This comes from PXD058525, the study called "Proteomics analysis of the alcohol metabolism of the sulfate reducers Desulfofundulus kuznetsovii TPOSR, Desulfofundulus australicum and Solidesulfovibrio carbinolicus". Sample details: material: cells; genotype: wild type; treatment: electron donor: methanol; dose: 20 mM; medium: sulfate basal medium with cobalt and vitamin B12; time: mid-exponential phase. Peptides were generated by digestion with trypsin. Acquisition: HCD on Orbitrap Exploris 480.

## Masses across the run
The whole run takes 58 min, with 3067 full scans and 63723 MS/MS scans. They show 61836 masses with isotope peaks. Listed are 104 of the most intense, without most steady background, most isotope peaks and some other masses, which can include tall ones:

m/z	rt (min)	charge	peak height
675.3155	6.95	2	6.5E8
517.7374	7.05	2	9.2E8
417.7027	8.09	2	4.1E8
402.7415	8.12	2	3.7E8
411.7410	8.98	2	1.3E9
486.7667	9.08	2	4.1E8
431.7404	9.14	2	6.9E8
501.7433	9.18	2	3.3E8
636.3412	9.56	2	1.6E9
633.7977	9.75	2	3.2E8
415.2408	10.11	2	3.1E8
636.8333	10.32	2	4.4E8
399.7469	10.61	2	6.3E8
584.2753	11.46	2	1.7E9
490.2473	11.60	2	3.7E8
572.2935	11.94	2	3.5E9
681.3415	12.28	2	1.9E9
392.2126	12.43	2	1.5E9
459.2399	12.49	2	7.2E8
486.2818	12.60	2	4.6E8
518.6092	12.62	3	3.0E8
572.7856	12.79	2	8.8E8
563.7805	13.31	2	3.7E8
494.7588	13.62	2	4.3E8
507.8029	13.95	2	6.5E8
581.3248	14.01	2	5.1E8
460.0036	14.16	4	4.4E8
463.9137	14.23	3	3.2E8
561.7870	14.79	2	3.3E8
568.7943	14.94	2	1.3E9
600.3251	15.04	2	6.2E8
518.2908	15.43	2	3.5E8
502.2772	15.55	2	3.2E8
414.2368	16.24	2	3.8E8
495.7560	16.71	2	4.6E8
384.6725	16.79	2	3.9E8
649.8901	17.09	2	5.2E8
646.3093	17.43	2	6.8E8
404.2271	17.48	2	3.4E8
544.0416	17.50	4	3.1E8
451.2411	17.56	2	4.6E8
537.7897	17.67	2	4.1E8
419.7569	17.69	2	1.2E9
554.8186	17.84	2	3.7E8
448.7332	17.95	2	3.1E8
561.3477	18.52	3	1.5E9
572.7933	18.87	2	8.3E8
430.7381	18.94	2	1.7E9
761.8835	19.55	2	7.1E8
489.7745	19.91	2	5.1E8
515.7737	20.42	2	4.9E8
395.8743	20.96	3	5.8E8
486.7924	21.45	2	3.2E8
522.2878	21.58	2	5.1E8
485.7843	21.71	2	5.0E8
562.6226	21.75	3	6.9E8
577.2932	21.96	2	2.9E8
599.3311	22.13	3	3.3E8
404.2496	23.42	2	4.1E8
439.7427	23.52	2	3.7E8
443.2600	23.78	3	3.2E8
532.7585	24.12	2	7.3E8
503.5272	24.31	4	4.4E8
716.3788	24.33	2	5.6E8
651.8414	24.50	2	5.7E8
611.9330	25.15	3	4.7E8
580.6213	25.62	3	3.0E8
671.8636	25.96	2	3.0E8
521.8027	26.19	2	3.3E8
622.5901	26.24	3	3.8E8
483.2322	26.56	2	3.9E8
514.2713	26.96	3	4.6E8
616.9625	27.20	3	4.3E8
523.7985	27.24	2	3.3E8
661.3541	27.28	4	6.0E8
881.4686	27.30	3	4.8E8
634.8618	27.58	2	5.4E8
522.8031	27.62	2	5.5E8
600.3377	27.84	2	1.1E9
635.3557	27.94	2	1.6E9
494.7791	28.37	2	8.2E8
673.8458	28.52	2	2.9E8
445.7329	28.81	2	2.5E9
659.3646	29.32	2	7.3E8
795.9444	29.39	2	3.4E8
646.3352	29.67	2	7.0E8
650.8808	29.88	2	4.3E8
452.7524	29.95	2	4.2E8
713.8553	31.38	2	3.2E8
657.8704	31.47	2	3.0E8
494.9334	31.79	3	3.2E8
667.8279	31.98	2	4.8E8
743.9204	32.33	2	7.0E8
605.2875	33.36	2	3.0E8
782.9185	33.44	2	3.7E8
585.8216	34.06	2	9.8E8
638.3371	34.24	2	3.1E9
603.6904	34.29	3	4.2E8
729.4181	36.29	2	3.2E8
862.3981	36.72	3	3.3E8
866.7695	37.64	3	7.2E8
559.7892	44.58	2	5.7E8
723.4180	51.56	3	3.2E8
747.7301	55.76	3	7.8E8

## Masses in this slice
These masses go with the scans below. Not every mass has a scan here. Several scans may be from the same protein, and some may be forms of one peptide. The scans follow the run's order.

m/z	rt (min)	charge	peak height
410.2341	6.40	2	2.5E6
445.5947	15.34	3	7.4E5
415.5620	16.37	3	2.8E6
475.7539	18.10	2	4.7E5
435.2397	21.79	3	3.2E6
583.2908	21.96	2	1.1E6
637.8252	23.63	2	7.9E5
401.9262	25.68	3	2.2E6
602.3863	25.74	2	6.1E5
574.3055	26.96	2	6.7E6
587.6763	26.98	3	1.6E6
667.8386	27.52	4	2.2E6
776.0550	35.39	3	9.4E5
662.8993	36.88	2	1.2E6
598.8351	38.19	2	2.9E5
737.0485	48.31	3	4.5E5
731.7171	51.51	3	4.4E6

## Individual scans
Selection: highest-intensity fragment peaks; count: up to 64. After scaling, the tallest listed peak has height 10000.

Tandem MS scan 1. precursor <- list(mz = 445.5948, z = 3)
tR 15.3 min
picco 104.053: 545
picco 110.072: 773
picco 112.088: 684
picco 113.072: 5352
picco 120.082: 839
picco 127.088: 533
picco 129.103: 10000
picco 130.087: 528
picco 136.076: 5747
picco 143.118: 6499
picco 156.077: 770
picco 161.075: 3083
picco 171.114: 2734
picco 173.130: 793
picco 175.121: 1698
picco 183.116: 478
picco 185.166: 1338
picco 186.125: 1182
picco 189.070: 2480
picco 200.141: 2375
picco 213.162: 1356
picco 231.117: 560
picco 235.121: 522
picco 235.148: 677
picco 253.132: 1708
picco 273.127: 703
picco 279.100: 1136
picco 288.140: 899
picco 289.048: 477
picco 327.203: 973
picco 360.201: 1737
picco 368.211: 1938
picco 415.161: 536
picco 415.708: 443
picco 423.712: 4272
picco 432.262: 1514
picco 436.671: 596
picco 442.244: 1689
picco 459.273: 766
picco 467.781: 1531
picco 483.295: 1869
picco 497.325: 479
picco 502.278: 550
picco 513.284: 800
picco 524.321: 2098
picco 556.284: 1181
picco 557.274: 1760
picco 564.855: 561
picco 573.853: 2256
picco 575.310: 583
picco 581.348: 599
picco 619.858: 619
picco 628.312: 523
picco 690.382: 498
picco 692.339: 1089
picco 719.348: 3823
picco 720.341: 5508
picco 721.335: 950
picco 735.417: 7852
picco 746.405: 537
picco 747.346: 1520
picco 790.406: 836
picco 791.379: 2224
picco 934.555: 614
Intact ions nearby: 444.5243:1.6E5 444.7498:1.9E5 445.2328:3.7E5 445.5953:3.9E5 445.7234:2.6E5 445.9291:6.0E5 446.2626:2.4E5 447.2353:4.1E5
Peptide: GMVLAKPGSIKPH 99%
From: Elongation factor Tu (tuf, A0A1M6M036, Desulfofundulus thermosubterraneus)
Matched peaks: 104.053 -> immonium M | 110.072 -> immonium H | 156.077 -> y1 | 161.075 -> a2 | 189.070 -> b2 | 235.121 -> y2-18 | 253.132 -> y2 | 288.140 -> b3 | 368.211 -> y7^2 | 432.262 -> y8^2 | 459.273 -> y9-17^2 | 467.781 -> y9^2 | 483.295 -> internal PGSIK | 524.321 -> y10^2 | 564.855 -> y11-18^2 | 573.853 -> y11^2 | 581.348 -> y5 | 735.417 -> y7 | 934.555 -> y9

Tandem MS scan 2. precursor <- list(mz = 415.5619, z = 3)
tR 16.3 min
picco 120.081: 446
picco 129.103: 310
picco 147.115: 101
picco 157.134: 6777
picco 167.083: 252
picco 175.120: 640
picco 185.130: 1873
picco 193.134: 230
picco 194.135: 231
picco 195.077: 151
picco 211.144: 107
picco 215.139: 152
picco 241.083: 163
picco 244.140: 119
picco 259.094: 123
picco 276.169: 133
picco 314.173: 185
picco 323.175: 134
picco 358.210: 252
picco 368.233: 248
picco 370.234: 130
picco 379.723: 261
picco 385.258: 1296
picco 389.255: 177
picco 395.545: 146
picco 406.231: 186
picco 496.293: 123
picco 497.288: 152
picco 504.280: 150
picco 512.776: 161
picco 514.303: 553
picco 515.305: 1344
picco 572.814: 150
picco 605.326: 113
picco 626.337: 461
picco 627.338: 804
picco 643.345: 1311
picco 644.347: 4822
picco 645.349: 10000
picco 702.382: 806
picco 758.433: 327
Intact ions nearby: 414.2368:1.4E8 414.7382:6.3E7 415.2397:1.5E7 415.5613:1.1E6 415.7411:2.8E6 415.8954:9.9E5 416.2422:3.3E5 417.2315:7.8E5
Peptide: not identified

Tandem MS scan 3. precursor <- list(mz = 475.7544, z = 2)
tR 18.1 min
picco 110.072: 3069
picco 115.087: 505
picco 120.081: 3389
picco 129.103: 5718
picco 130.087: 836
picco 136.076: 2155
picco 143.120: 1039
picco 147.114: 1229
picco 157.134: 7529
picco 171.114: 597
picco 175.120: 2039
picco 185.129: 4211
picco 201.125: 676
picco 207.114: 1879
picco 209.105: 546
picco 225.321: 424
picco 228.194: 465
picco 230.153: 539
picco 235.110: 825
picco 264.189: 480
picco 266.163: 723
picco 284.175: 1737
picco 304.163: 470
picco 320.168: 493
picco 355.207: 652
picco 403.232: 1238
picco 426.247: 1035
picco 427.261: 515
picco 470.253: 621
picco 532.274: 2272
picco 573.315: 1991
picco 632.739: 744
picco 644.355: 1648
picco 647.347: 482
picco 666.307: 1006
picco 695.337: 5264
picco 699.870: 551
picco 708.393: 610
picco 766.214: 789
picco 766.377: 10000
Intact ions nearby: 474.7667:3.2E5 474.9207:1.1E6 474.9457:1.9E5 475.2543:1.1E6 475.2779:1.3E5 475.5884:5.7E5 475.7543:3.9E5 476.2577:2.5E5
Peptide: ALAYEVER 99%
From: Aspartyl/glutamyl-tRNA(Asn/Gln) amidotransferase subunit B (gatB, A0A1M6ITQ7, Desulfofundulus thermosubterraneus)
Matched peaks: 136.076 -> immonium Y | 157.134 -> a2 | 175.120 -> y1 | 185.129 -> b2 | 207.114 -> internal AY-28 | 235.110 -> internal AY | 304.163 -> y2 | 403.232 -> y3 | 532.274 -> y4 | 647.347 -> b6 | 695.337 -> y5 | 766.377 -> y6
Looks chimeric with: TKYADSLAFAAHK (3+), giving 147.114 -> y1 | 230.153 -> b2 | 284.175 -> y2 | 426.247 -> y4 | 573.315 -> y5 | 644.355 -> y6 | 666.307 -> b6

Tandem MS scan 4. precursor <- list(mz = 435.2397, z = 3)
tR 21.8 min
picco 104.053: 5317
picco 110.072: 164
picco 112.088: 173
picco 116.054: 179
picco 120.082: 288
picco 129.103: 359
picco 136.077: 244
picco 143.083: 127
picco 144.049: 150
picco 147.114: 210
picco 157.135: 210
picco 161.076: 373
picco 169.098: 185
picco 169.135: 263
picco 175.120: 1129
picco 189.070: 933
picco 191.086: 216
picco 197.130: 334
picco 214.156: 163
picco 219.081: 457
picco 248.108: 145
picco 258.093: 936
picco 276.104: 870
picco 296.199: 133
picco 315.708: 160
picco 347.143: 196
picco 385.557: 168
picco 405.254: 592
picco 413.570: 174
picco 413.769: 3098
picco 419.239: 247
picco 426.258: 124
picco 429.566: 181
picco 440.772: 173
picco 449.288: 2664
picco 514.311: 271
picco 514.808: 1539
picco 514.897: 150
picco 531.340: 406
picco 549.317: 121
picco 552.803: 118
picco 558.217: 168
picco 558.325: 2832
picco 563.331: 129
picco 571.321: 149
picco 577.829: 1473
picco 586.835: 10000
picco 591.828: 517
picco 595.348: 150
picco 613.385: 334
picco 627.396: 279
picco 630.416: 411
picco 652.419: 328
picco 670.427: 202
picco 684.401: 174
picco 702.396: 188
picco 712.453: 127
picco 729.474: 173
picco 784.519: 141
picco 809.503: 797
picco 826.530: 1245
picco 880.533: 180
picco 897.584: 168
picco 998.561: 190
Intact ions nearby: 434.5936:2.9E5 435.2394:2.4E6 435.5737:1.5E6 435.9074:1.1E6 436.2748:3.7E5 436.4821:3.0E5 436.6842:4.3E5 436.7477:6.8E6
Peptide: MGSMAPVVSLRR 99%
From: Chemotaxis protein CheA (C3Y92_08815, A0A4P6HMV1, Solidesulfovibrio carbinolicus)
Matched peaks: 104.053 -> immonium M | 112.088 -> immonium R-17 | 161.076 -> a2 | 169.098 -> internal AP | 169.135 -> internal PV-28 | 175.120 -> y1 | 189.070 -> b2 | 191.086 -> internal SM-28 | 197.130 -> internal PV | 219.081 -> internal SM | 248.108 -> a3 | 258.093 -> b3-18 | 276.104 -> b3 | 296.199 -> internal PVV | 315.708 -> y5^2 | 347.143 -> internal GSMA | 405.254 -> y7-17^2 | 413.769 -> y7^2 | 429.566 -> prec-17^3 | 440.772 -> y8-17^2 | 449.288 -> y8^2 | 514.311 -> y4-17 | 514.808 -> y9^2 | 531.340 -> y4 | 549.317 -> y10-18^2 | 558.325 -> y10^2 | 577.829 -> y11-18^2 | 586.835 -> y11^2 | 613.385 -> y5-17 | 652.419 -> internal PVVSLR | 712.453 -> y6-17 | 729.474 -> y6 | 809.503 -> y7-17 | 826.530 -> y7 | 880.533 -> y8-17

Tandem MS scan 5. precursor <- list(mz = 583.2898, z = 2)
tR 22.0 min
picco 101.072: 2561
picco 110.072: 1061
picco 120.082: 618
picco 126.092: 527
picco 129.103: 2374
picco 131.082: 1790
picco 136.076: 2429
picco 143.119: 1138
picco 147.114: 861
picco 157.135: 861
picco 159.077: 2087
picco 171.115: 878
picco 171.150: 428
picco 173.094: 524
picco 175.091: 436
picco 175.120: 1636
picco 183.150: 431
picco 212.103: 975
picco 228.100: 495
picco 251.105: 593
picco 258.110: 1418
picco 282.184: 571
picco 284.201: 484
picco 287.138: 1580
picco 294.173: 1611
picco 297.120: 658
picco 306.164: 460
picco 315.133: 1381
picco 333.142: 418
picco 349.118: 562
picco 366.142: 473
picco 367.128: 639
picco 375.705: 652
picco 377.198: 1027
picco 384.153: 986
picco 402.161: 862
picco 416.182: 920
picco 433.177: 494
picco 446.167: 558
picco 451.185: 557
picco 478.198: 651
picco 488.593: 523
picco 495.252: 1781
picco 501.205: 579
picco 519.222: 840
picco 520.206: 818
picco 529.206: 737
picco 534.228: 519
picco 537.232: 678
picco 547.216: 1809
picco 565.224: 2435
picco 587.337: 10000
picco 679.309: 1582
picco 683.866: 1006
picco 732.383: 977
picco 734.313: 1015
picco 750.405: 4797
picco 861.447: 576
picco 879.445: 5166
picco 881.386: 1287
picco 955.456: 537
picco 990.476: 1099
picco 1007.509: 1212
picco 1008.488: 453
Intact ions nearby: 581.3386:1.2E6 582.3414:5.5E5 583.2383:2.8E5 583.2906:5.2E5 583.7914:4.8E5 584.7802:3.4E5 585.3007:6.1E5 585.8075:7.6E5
Peptide: SAQEYPIAMR 99%
From: histidine kinase (C3Y92_16905, A0A4P6HNL1, Solidesulfovibrio carbinolicus)
Matched peaks: 101.072 -> immonium Q | 131.082 -> a2 | 136.076 -> immonium Y | 159.077 -> b2 | 175.120 -> y1 | 258.110 -> internal QE | 282.184 -> internal PIA | 287.138 -> b3 | 294.173 -> y5^2 | 306.164 -> y2 | 375.705 -> y6^2 | 377.198 -> y3 | 416.182 -> b4 | 495.252 -> y8-18^2 | 587.337 -> y5 | 750.405 -> y6 | 861.447 -> y7-18 | 879.445 -> y7 | 990.476 -> y8-17 | 1007.509 -> y8

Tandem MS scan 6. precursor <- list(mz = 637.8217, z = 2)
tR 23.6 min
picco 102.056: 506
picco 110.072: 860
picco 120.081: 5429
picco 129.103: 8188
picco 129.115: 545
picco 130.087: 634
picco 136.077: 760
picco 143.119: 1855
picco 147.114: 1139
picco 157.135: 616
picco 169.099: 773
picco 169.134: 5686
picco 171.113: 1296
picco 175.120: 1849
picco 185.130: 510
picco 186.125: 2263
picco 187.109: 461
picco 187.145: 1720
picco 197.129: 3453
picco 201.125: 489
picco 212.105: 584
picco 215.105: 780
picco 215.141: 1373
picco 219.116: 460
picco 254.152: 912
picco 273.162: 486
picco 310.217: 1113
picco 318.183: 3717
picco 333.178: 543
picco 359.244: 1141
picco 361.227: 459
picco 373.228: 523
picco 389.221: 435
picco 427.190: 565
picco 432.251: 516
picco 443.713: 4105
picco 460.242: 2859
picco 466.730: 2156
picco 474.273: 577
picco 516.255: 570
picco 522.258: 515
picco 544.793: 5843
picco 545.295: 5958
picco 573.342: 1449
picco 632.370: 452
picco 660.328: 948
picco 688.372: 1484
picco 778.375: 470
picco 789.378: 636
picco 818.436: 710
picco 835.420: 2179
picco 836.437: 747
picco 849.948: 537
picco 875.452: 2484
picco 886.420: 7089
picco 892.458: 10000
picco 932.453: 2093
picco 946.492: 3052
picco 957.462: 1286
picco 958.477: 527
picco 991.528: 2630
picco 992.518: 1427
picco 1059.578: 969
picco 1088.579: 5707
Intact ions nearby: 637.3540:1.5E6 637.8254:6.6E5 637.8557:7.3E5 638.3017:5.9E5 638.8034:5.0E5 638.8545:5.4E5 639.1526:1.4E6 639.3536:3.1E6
Peptide: GLFAPEAEPSEK 99%
From: Chemotaxis protein CheA (C3Y92_08815, A0A4P6HMV1, Solidesulfovibrio carbinolicus)
Matched peaks: 102.056 -> immonium E | 120.081 -> immonium F | 129.103 -> y1-18 | 130.087 -> y1-17 | 143.119 -> a2 | 147.114 -> y1 | 171.113 -> b2 | 318.183 -> b3 | 361.227 -> a4 | 389.221 -> b4 | 443.713 -> y8^2 | 460.242 -> y4 | 660.328 -> y6 | 789.378 -> y7 | 886.420 -> y8 | 957.462 -> y9
Looks chimeric with: GKPVGFDVDIAR (2+), giving 175.120 -> y1 | 186.125 -> b2 | 359.244 -> y3 | 474.273 -> y4 | 573.342 -> y5 | 892.458 -> y8 | 991.528 -> y9 | 1088.579 -> y10

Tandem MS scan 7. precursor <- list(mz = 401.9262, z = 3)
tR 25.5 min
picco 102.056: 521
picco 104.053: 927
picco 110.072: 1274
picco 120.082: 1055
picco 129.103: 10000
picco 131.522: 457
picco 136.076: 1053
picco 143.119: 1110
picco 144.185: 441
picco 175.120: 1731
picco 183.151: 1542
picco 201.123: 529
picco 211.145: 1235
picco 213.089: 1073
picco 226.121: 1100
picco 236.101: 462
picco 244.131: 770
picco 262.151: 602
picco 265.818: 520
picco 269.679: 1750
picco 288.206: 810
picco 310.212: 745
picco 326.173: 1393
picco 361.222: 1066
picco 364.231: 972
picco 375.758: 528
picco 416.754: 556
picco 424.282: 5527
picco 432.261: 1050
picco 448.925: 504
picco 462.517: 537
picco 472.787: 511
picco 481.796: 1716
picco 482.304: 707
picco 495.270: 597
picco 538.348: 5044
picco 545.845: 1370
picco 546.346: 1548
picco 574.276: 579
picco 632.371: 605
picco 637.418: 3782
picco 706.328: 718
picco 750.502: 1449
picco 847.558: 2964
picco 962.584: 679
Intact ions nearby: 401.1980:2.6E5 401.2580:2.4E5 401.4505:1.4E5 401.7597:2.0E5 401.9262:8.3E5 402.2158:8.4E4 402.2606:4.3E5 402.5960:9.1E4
Peptide: IKDPLVHLLR 99%
From: Chemotaxis protein CheA (C3Y92_08815, A0A4P6HMV1, Solidesulfovibrio carbinolicus)
Matched peaks: 110.072 -> immonium H | 175.120 -> y1 | 183.151 -> internal PL-28 | 211.145 -> internal PL | 213.089 -> internal DP | 244.131 -> internal KD | 269.679 -> y4^2 | 288.206 -> y2 | 310.212 -> internal PLV | 326.173 -> internal DPL | 364.231 -> y9^3 | 375.758 -> y6^2 | 424.282 -> y7^2 | 472.787 -> y8-18^2 | 481.796 -> y8^2 | 538.348 -> y4 | 545.845 -> y9^2 | 546.346 -> y9^2 iso1 | 637.418 -> y5 | 750.502 -> y6 | 847.558 -> y7 | 962.584 -> y8

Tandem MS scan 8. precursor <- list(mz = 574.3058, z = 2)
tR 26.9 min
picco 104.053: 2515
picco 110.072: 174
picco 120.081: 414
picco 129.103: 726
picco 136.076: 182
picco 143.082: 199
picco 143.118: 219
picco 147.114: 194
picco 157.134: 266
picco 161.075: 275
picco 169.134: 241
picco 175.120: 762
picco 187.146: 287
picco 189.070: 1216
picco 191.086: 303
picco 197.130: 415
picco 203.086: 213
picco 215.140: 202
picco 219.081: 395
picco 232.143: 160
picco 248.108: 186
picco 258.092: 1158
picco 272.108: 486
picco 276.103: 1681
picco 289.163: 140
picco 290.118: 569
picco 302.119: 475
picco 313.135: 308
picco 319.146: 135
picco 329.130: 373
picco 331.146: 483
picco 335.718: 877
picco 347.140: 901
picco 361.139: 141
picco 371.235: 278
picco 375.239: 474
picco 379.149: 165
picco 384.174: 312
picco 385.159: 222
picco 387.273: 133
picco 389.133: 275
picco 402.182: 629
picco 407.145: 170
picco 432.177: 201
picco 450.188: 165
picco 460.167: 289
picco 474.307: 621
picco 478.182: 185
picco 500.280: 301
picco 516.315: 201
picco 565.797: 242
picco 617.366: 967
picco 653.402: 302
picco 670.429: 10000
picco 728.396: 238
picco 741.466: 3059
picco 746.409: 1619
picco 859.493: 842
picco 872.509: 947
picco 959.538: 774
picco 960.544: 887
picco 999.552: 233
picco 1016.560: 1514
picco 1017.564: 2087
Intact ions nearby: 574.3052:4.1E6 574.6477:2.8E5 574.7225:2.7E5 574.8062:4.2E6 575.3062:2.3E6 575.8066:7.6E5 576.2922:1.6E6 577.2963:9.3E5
Against scan 4, this peptide measures about 156.10 Da lighter. Shared peaks include scan 4's b2, b3 and y1. Shifted by that mass, divided by the ion's charge: that scan's y4 to 375.239 (y3 here), y7 to 670.429 (y6 here), y7^2 to 335.718 (y6^2 here), y8^2 to 371.235 (y7^2 here).
Peptide: MGSMAPVVSLR 99%
From: Chemotaxis protein CheA (C3Y92_08815, A0A4P6HMV1, Solidesulfovibrio carbinolicus)
Matched peaks: 104.053 -> immonium M | 161.075 -> a2 | 169.134 -> internal PV-28 | 175.120 -> y1 | 189.070 -> b2 | 191.086 -> internal SM-28 | 197.130 -> internal PV | 203.086 -> internal MA | 219.081 -> internal SM | 248.108 -> a3 | 258.092 -> b3-18 | 272.108 -> internal SMA-18 | 276.103 -> b3 | 290.118 -> internal SMA | 335.718 -> y6^2 | 347.140 -> internal GSMA | 371.235 -> y7^2 | 375.239 -> y3 | 379.149 -> a4 | 389.133 -> b4-18 | 407.145 -> b4 | 450.188 -> a5 | 460.167 -> b5-18 | 474.307 -> y4 | 478.182 -> b5 | 565.797 -> prec-17^2 | 653.402 -> y6-17 | 670.429 -> y6 | 741.466 -> y7 | 872.509 -> y8 | 959.538 -> y9 | 960.544 -> y9 iso1 | 1016.560 -> y10

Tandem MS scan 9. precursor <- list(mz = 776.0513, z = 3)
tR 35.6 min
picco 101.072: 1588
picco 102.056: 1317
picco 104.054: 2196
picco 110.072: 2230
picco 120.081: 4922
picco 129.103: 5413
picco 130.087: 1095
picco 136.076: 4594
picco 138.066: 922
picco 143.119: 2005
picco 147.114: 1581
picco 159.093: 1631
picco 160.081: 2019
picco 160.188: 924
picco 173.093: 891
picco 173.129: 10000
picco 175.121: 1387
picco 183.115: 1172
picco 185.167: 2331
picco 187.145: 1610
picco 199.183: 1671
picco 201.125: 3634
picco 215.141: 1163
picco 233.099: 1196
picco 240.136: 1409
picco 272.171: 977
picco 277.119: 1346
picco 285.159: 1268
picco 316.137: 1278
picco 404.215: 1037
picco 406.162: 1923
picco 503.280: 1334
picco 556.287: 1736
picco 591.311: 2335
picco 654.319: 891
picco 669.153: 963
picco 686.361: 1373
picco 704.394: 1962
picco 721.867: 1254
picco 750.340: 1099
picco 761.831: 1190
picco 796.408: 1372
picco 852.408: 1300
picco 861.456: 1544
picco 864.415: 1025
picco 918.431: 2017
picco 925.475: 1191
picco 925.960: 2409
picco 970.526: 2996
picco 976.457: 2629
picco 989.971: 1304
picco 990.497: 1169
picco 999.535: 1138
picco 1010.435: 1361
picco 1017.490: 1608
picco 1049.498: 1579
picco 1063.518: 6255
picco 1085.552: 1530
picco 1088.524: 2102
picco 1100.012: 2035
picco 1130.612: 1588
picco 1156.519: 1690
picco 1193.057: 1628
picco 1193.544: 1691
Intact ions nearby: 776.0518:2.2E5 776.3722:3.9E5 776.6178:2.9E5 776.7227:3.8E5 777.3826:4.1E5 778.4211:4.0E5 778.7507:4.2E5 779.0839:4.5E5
Peptide: TVFEEMFATGKDPEQIVQEK 90%
From: Aspartyl/glutamyl-tRNA(Asn/Gln) amidotransferase subunit B (gatB, A0A1M6ITQ7, Desulfofundulus thermosubterraneus)
Matched peaks: 101.072 -> immonium Q | 102.056 -> immonium E | 104.054 -> immonium M | 120.081 -> immonium F | 129.103 -> y1-18 | 130.087 -> y1-17 | 147.114 -> y1 | 173.129 -> a2 | 183.115 -> b2-18 | 201.125 -> b2 | 404.215 -> y3 | 406.162 -> internal FEE | 503.280 -> y4 | 686.361 -> y12^2 | 721.867 -> y13^2 | 852.408 -> y15-17^2 | 970.526 -> y8 | 989.971 -> y17^2 | 1017.490 -> b18-17^2 | 1063.518 -> y18^2 | 1085.552 -> y9

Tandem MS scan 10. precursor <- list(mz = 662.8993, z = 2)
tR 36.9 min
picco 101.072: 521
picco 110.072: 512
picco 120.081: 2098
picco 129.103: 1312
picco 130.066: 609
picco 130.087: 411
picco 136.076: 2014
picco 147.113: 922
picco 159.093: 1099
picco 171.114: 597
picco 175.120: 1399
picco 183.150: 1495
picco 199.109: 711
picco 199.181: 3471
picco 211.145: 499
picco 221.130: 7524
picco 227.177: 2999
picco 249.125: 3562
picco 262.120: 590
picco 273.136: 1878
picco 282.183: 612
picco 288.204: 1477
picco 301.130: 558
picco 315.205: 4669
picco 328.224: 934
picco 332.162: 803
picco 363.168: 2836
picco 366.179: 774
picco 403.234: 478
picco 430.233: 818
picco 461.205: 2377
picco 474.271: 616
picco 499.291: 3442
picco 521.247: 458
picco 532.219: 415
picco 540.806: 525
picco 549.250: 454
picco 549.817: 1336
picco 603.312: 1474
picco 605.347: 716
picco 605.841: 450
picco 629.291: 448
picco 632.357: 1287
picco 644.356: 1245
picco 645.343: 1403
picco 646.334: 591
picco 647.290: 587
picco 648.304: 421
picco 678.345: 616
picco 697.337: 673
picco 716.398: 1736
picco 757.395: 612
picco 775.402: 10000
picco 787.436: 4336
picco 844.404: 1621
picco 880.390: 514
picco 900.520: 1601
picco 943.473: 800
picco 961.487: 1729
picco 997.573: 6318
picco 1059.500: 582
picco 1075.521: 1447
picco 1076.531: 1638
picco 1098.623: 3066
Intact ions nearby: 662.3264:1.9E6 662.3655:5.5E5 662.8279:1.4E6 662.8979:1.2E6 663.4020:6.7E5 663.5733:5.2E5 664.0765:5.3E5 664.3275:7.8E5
Peptide: LITPIAIEEGLR 99%
From: Elongation factor Tu (tuf, A0A1M6M036, Desulfofundulus thermosubterraneus)
Matched peaks: 175.120 -> y1 | 199.181 -> a2 | 227.177 -> b2 | 282.183 -> internal PIA | 288.204 -> y2 | 328.224 -> b3 | 474.271 -> y4 | 499.291 -> y9^2 | 540.806 -> y10-18^2 | 549.817 -> y10^2 | 603.312 -> y5 | 716.398 -> y6 | 787.436 -> y7 | 900.520 -> y8 | 997.573 -> y9 | 1098.623 -> y10
Looks chimeric with: TFNWPTFDPAK (2+), giving 147.113 -> y1 | 249.125 -> b2 | 315.205 -> y3 | 363.168 -> b3 | 430.233 -> y4 | 549.250 -> b4 | 775.402 -> y7 | 961.487 -> y8 | 1075.521 -> y9

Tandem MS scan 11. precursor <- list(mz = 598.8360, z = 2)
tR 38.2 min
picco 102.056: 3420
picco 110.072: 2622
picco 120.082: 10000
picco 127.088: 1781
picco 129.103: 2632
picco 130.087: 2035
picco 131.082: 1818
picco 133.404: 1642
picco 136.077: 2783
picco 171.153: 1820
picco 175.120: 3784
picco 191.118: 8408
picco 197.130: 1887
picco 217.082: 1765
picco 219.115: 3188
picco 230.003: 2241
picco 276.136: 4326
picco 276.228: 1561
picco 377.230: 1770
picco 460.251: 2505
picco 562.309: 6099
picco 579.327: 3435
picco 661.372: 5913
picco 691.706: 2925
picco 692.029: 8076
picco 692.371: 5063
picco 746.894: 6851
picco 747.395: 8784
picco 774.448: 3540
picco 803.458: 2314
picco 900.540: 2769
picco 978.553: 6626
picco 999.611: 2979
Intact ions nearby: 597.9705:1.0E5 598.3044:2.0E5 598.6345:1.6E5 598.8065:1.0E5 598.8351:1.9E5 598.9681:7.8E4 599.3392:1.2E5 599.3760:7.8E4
Peptide: AFGFLVGQVMK 99%
From: Aspartyl/glutamyl-tRNA(Asn/Gln) amidotransferase subunit B (gatB, A0A1M6ITQ7, Desulfofundulus thermosubterraneus)
Matched peaks: 120.082 -> immonium F | 129.103 -> y1-18 | 130.087 -> y1-17 | 191.118 -> a2 | 219.115 -> b2 | 276.136 -> b3 | 377.230 -> y3 | 562.309 -> y5 | 661.372 -> y6 | 692.371 -> b7 | 774.448 -> y7 | 978.553 -> y9

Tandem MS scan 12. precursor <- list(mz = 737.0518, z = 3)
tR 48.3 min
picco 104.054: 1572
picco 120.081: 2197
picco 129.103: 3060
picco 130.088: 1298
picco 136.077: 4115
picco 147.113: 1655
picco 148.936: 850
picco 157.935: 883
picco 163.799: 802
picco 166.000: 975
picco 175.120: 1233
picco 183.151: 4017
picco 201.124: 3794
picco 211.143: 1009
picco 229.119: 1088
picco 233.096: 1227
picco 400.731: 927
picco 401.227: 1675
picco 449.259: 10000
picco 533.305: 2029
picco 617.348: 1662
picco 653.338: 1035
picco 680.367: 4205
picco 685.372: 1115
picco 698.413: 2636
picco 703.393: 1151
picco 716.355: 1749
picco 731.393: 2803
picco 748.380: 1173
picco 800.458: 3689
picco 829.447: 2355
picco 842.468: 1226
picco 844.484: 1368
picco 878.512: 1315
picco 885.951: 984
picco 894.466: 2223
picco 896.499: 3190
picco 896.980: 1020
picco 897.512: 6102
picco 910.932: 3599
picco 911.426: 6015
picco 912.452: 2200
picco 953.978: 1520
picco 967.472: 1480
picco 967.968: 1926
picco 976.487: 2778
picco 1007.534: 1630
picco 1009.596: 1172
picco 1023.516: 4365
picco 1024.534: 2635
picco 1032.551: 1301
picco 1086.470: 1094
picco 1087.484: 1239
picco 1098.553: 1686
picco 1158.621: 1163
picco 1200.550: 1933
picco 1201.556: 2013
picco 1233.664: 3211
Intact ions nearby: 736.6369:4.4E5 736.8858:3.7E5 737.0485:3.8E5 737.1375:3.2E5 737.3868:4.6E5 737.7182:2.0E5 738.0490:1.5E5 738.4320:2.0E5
Peptide: DIDKPFLM[+15.9949]PIEDVFSITGR 99%
From: Elongation factor Tu (tuf, A0A1M6M036, Desulfofundulus thermosubterraneus)
Matched peaks: 104.054 -> immonium M | 120.081 -> immonium F | 175.120 -> y1 | 201.124 -> a2 | 229.119 -> b2 | 533.305 -> y5 | 680.367 -> y6 | 716.355 -> b6 | 829.447 -> b7 | 894.466 -> y8 | 976.487 -> b8 | 1023.516 -> y9 | 1233.664 -> y11

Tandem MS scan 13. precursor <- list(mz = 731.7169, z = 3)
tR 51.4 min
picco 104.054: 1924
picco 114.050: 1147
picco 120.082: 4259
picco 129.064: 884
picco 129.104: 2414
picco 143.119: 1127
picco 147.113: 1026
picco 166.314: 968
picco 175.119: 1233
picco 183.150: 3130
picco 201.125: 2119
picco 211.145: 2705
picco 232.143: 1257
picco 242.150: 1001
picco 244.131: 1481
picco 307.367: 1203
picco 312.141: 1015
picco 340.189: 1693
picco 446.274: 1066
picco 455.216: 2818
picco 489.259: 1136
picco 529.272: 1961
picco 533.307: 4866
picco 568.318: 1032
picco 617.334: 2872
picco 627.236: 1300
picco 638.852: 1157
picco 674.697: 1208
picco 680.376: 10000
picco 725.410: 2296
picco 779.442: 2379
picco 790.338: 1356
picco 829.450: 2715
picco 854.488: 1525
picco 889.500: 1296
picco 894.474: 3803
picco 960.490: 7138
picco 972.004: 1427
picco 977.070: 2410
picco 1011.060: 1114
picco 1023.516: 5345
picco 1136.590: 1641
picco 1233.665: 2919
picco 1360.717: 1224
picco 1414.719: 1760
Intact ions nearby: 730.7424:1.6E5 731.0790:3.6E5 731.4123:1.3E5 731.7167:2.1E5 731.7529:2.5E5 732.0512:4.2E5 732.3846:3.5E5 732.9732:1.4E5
Relative to scan 12, this peptide measures about 16.00 Da lighter. Shared peaks include that scan's b7, y1, y5, y6, y8, y9 and y11. Moved by the same mass: scan 12's b8 to 960.490.
Peptide: DIDKPFLMPIEDVFSITGR 99%
From: Elongation factor Tu (tuf, A0A1M6M036, Desulfofundulus thermosubterraneus)
Matched peaks: 104.054 -> immonium M | 120.082 -> immonium F | 175.119 -> y1 | 183.150 -> internal PI-28 | 201.125 -> a2 | 211.145 -> internal PI | 232.143 -> y2 | 244.131 -> internal DK | 340.189 -> internal PIE | 446.274 -> y4 | 455.216 -> b4-17 | 489.259 -> internal PFLM | 529.272 -> b9^2 | 533.307 -> y5 | 617.334 -> y11^2 | 680.376 -> y6 | 779.442 -> y7 | 829.450 -> b7 | 894.474 -> y8 | 960.490 -> b8 | 1023.516 -> y9 | 1136.590 -> y10 | 1233.665 -> y11 | 1414.719 -> b12

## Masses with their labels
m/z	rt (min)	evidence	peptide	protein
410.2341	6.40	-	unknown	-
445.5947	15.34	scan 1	GMVLAKPGSIKPH	tuf
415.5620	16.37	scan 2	unknown	-
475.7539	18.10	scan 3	ALAYEVER	gatB
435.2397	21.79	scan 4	MGSMAPVVSLRR	Chemotaxis protein CheA (A0A4P6HMV1)
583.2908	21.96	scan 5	SAQEYPIAMR	histidine kinase (A0A4P6HNL1)
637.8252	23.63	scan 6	GLFAPEAEPSEK	Chemotaxis protein CheA (A0A4P6HMV1)
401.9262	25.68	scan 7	IKDPLVHLLR	Chemotaxis protein CheA (A0A4P6HMV1)
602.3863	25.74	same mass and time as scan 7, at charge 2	IKDPLVHLLR	Chemotaxis protein CheA (A0A4P6HMV1)
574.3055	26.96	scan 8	MGSMAPVVSLR	Chemotaxis protein CheA (A0A4P6HMV1)
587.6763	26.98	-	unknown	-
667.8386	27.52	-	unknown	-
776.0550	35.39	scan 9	TVFEEMFATGKDPEQIVQEK	gatB
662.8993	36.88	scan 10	LITPIAIEEGLR	tuf
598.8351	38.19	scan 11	AFGFLVGQVMK	gatB
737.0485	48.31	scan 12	DIDKPFLM[+15.9949]PIEDVFSITGR	tuf
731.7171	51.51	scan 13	DIDKPFLMPIEDVFSITGR	tuf

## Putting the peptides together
- Scans 1, 10, 12 and 13: 3 peptides of Elongation factor Tu (tuf, A0A1M6M036, Desulfofundulus thermosubterraneus). These scans cover residues 211-229, 296-308 and 369-380 of its 400 residues.
- Scans 3, 9 and 11: 3 peptides of Aspartyl/glutamyl-tRNA(Asn/Gln) amidotransferase subunit B (gatB, A0A1M6ITQ7, Desulfofundulus thermosubterraneus). These scans cover residues 229-236, 394-413 and 449-459 of its 481 residues.
- Scans 4, 6, 7 and 8: 4 peptides of Chemotaxis protein CheA (C3Y92_08815, A0A4P6HMV1, Solidesulfovibrio carbinolicus). These scans cover residues 429-438, 497-508 and 612-623 of its 718 residues.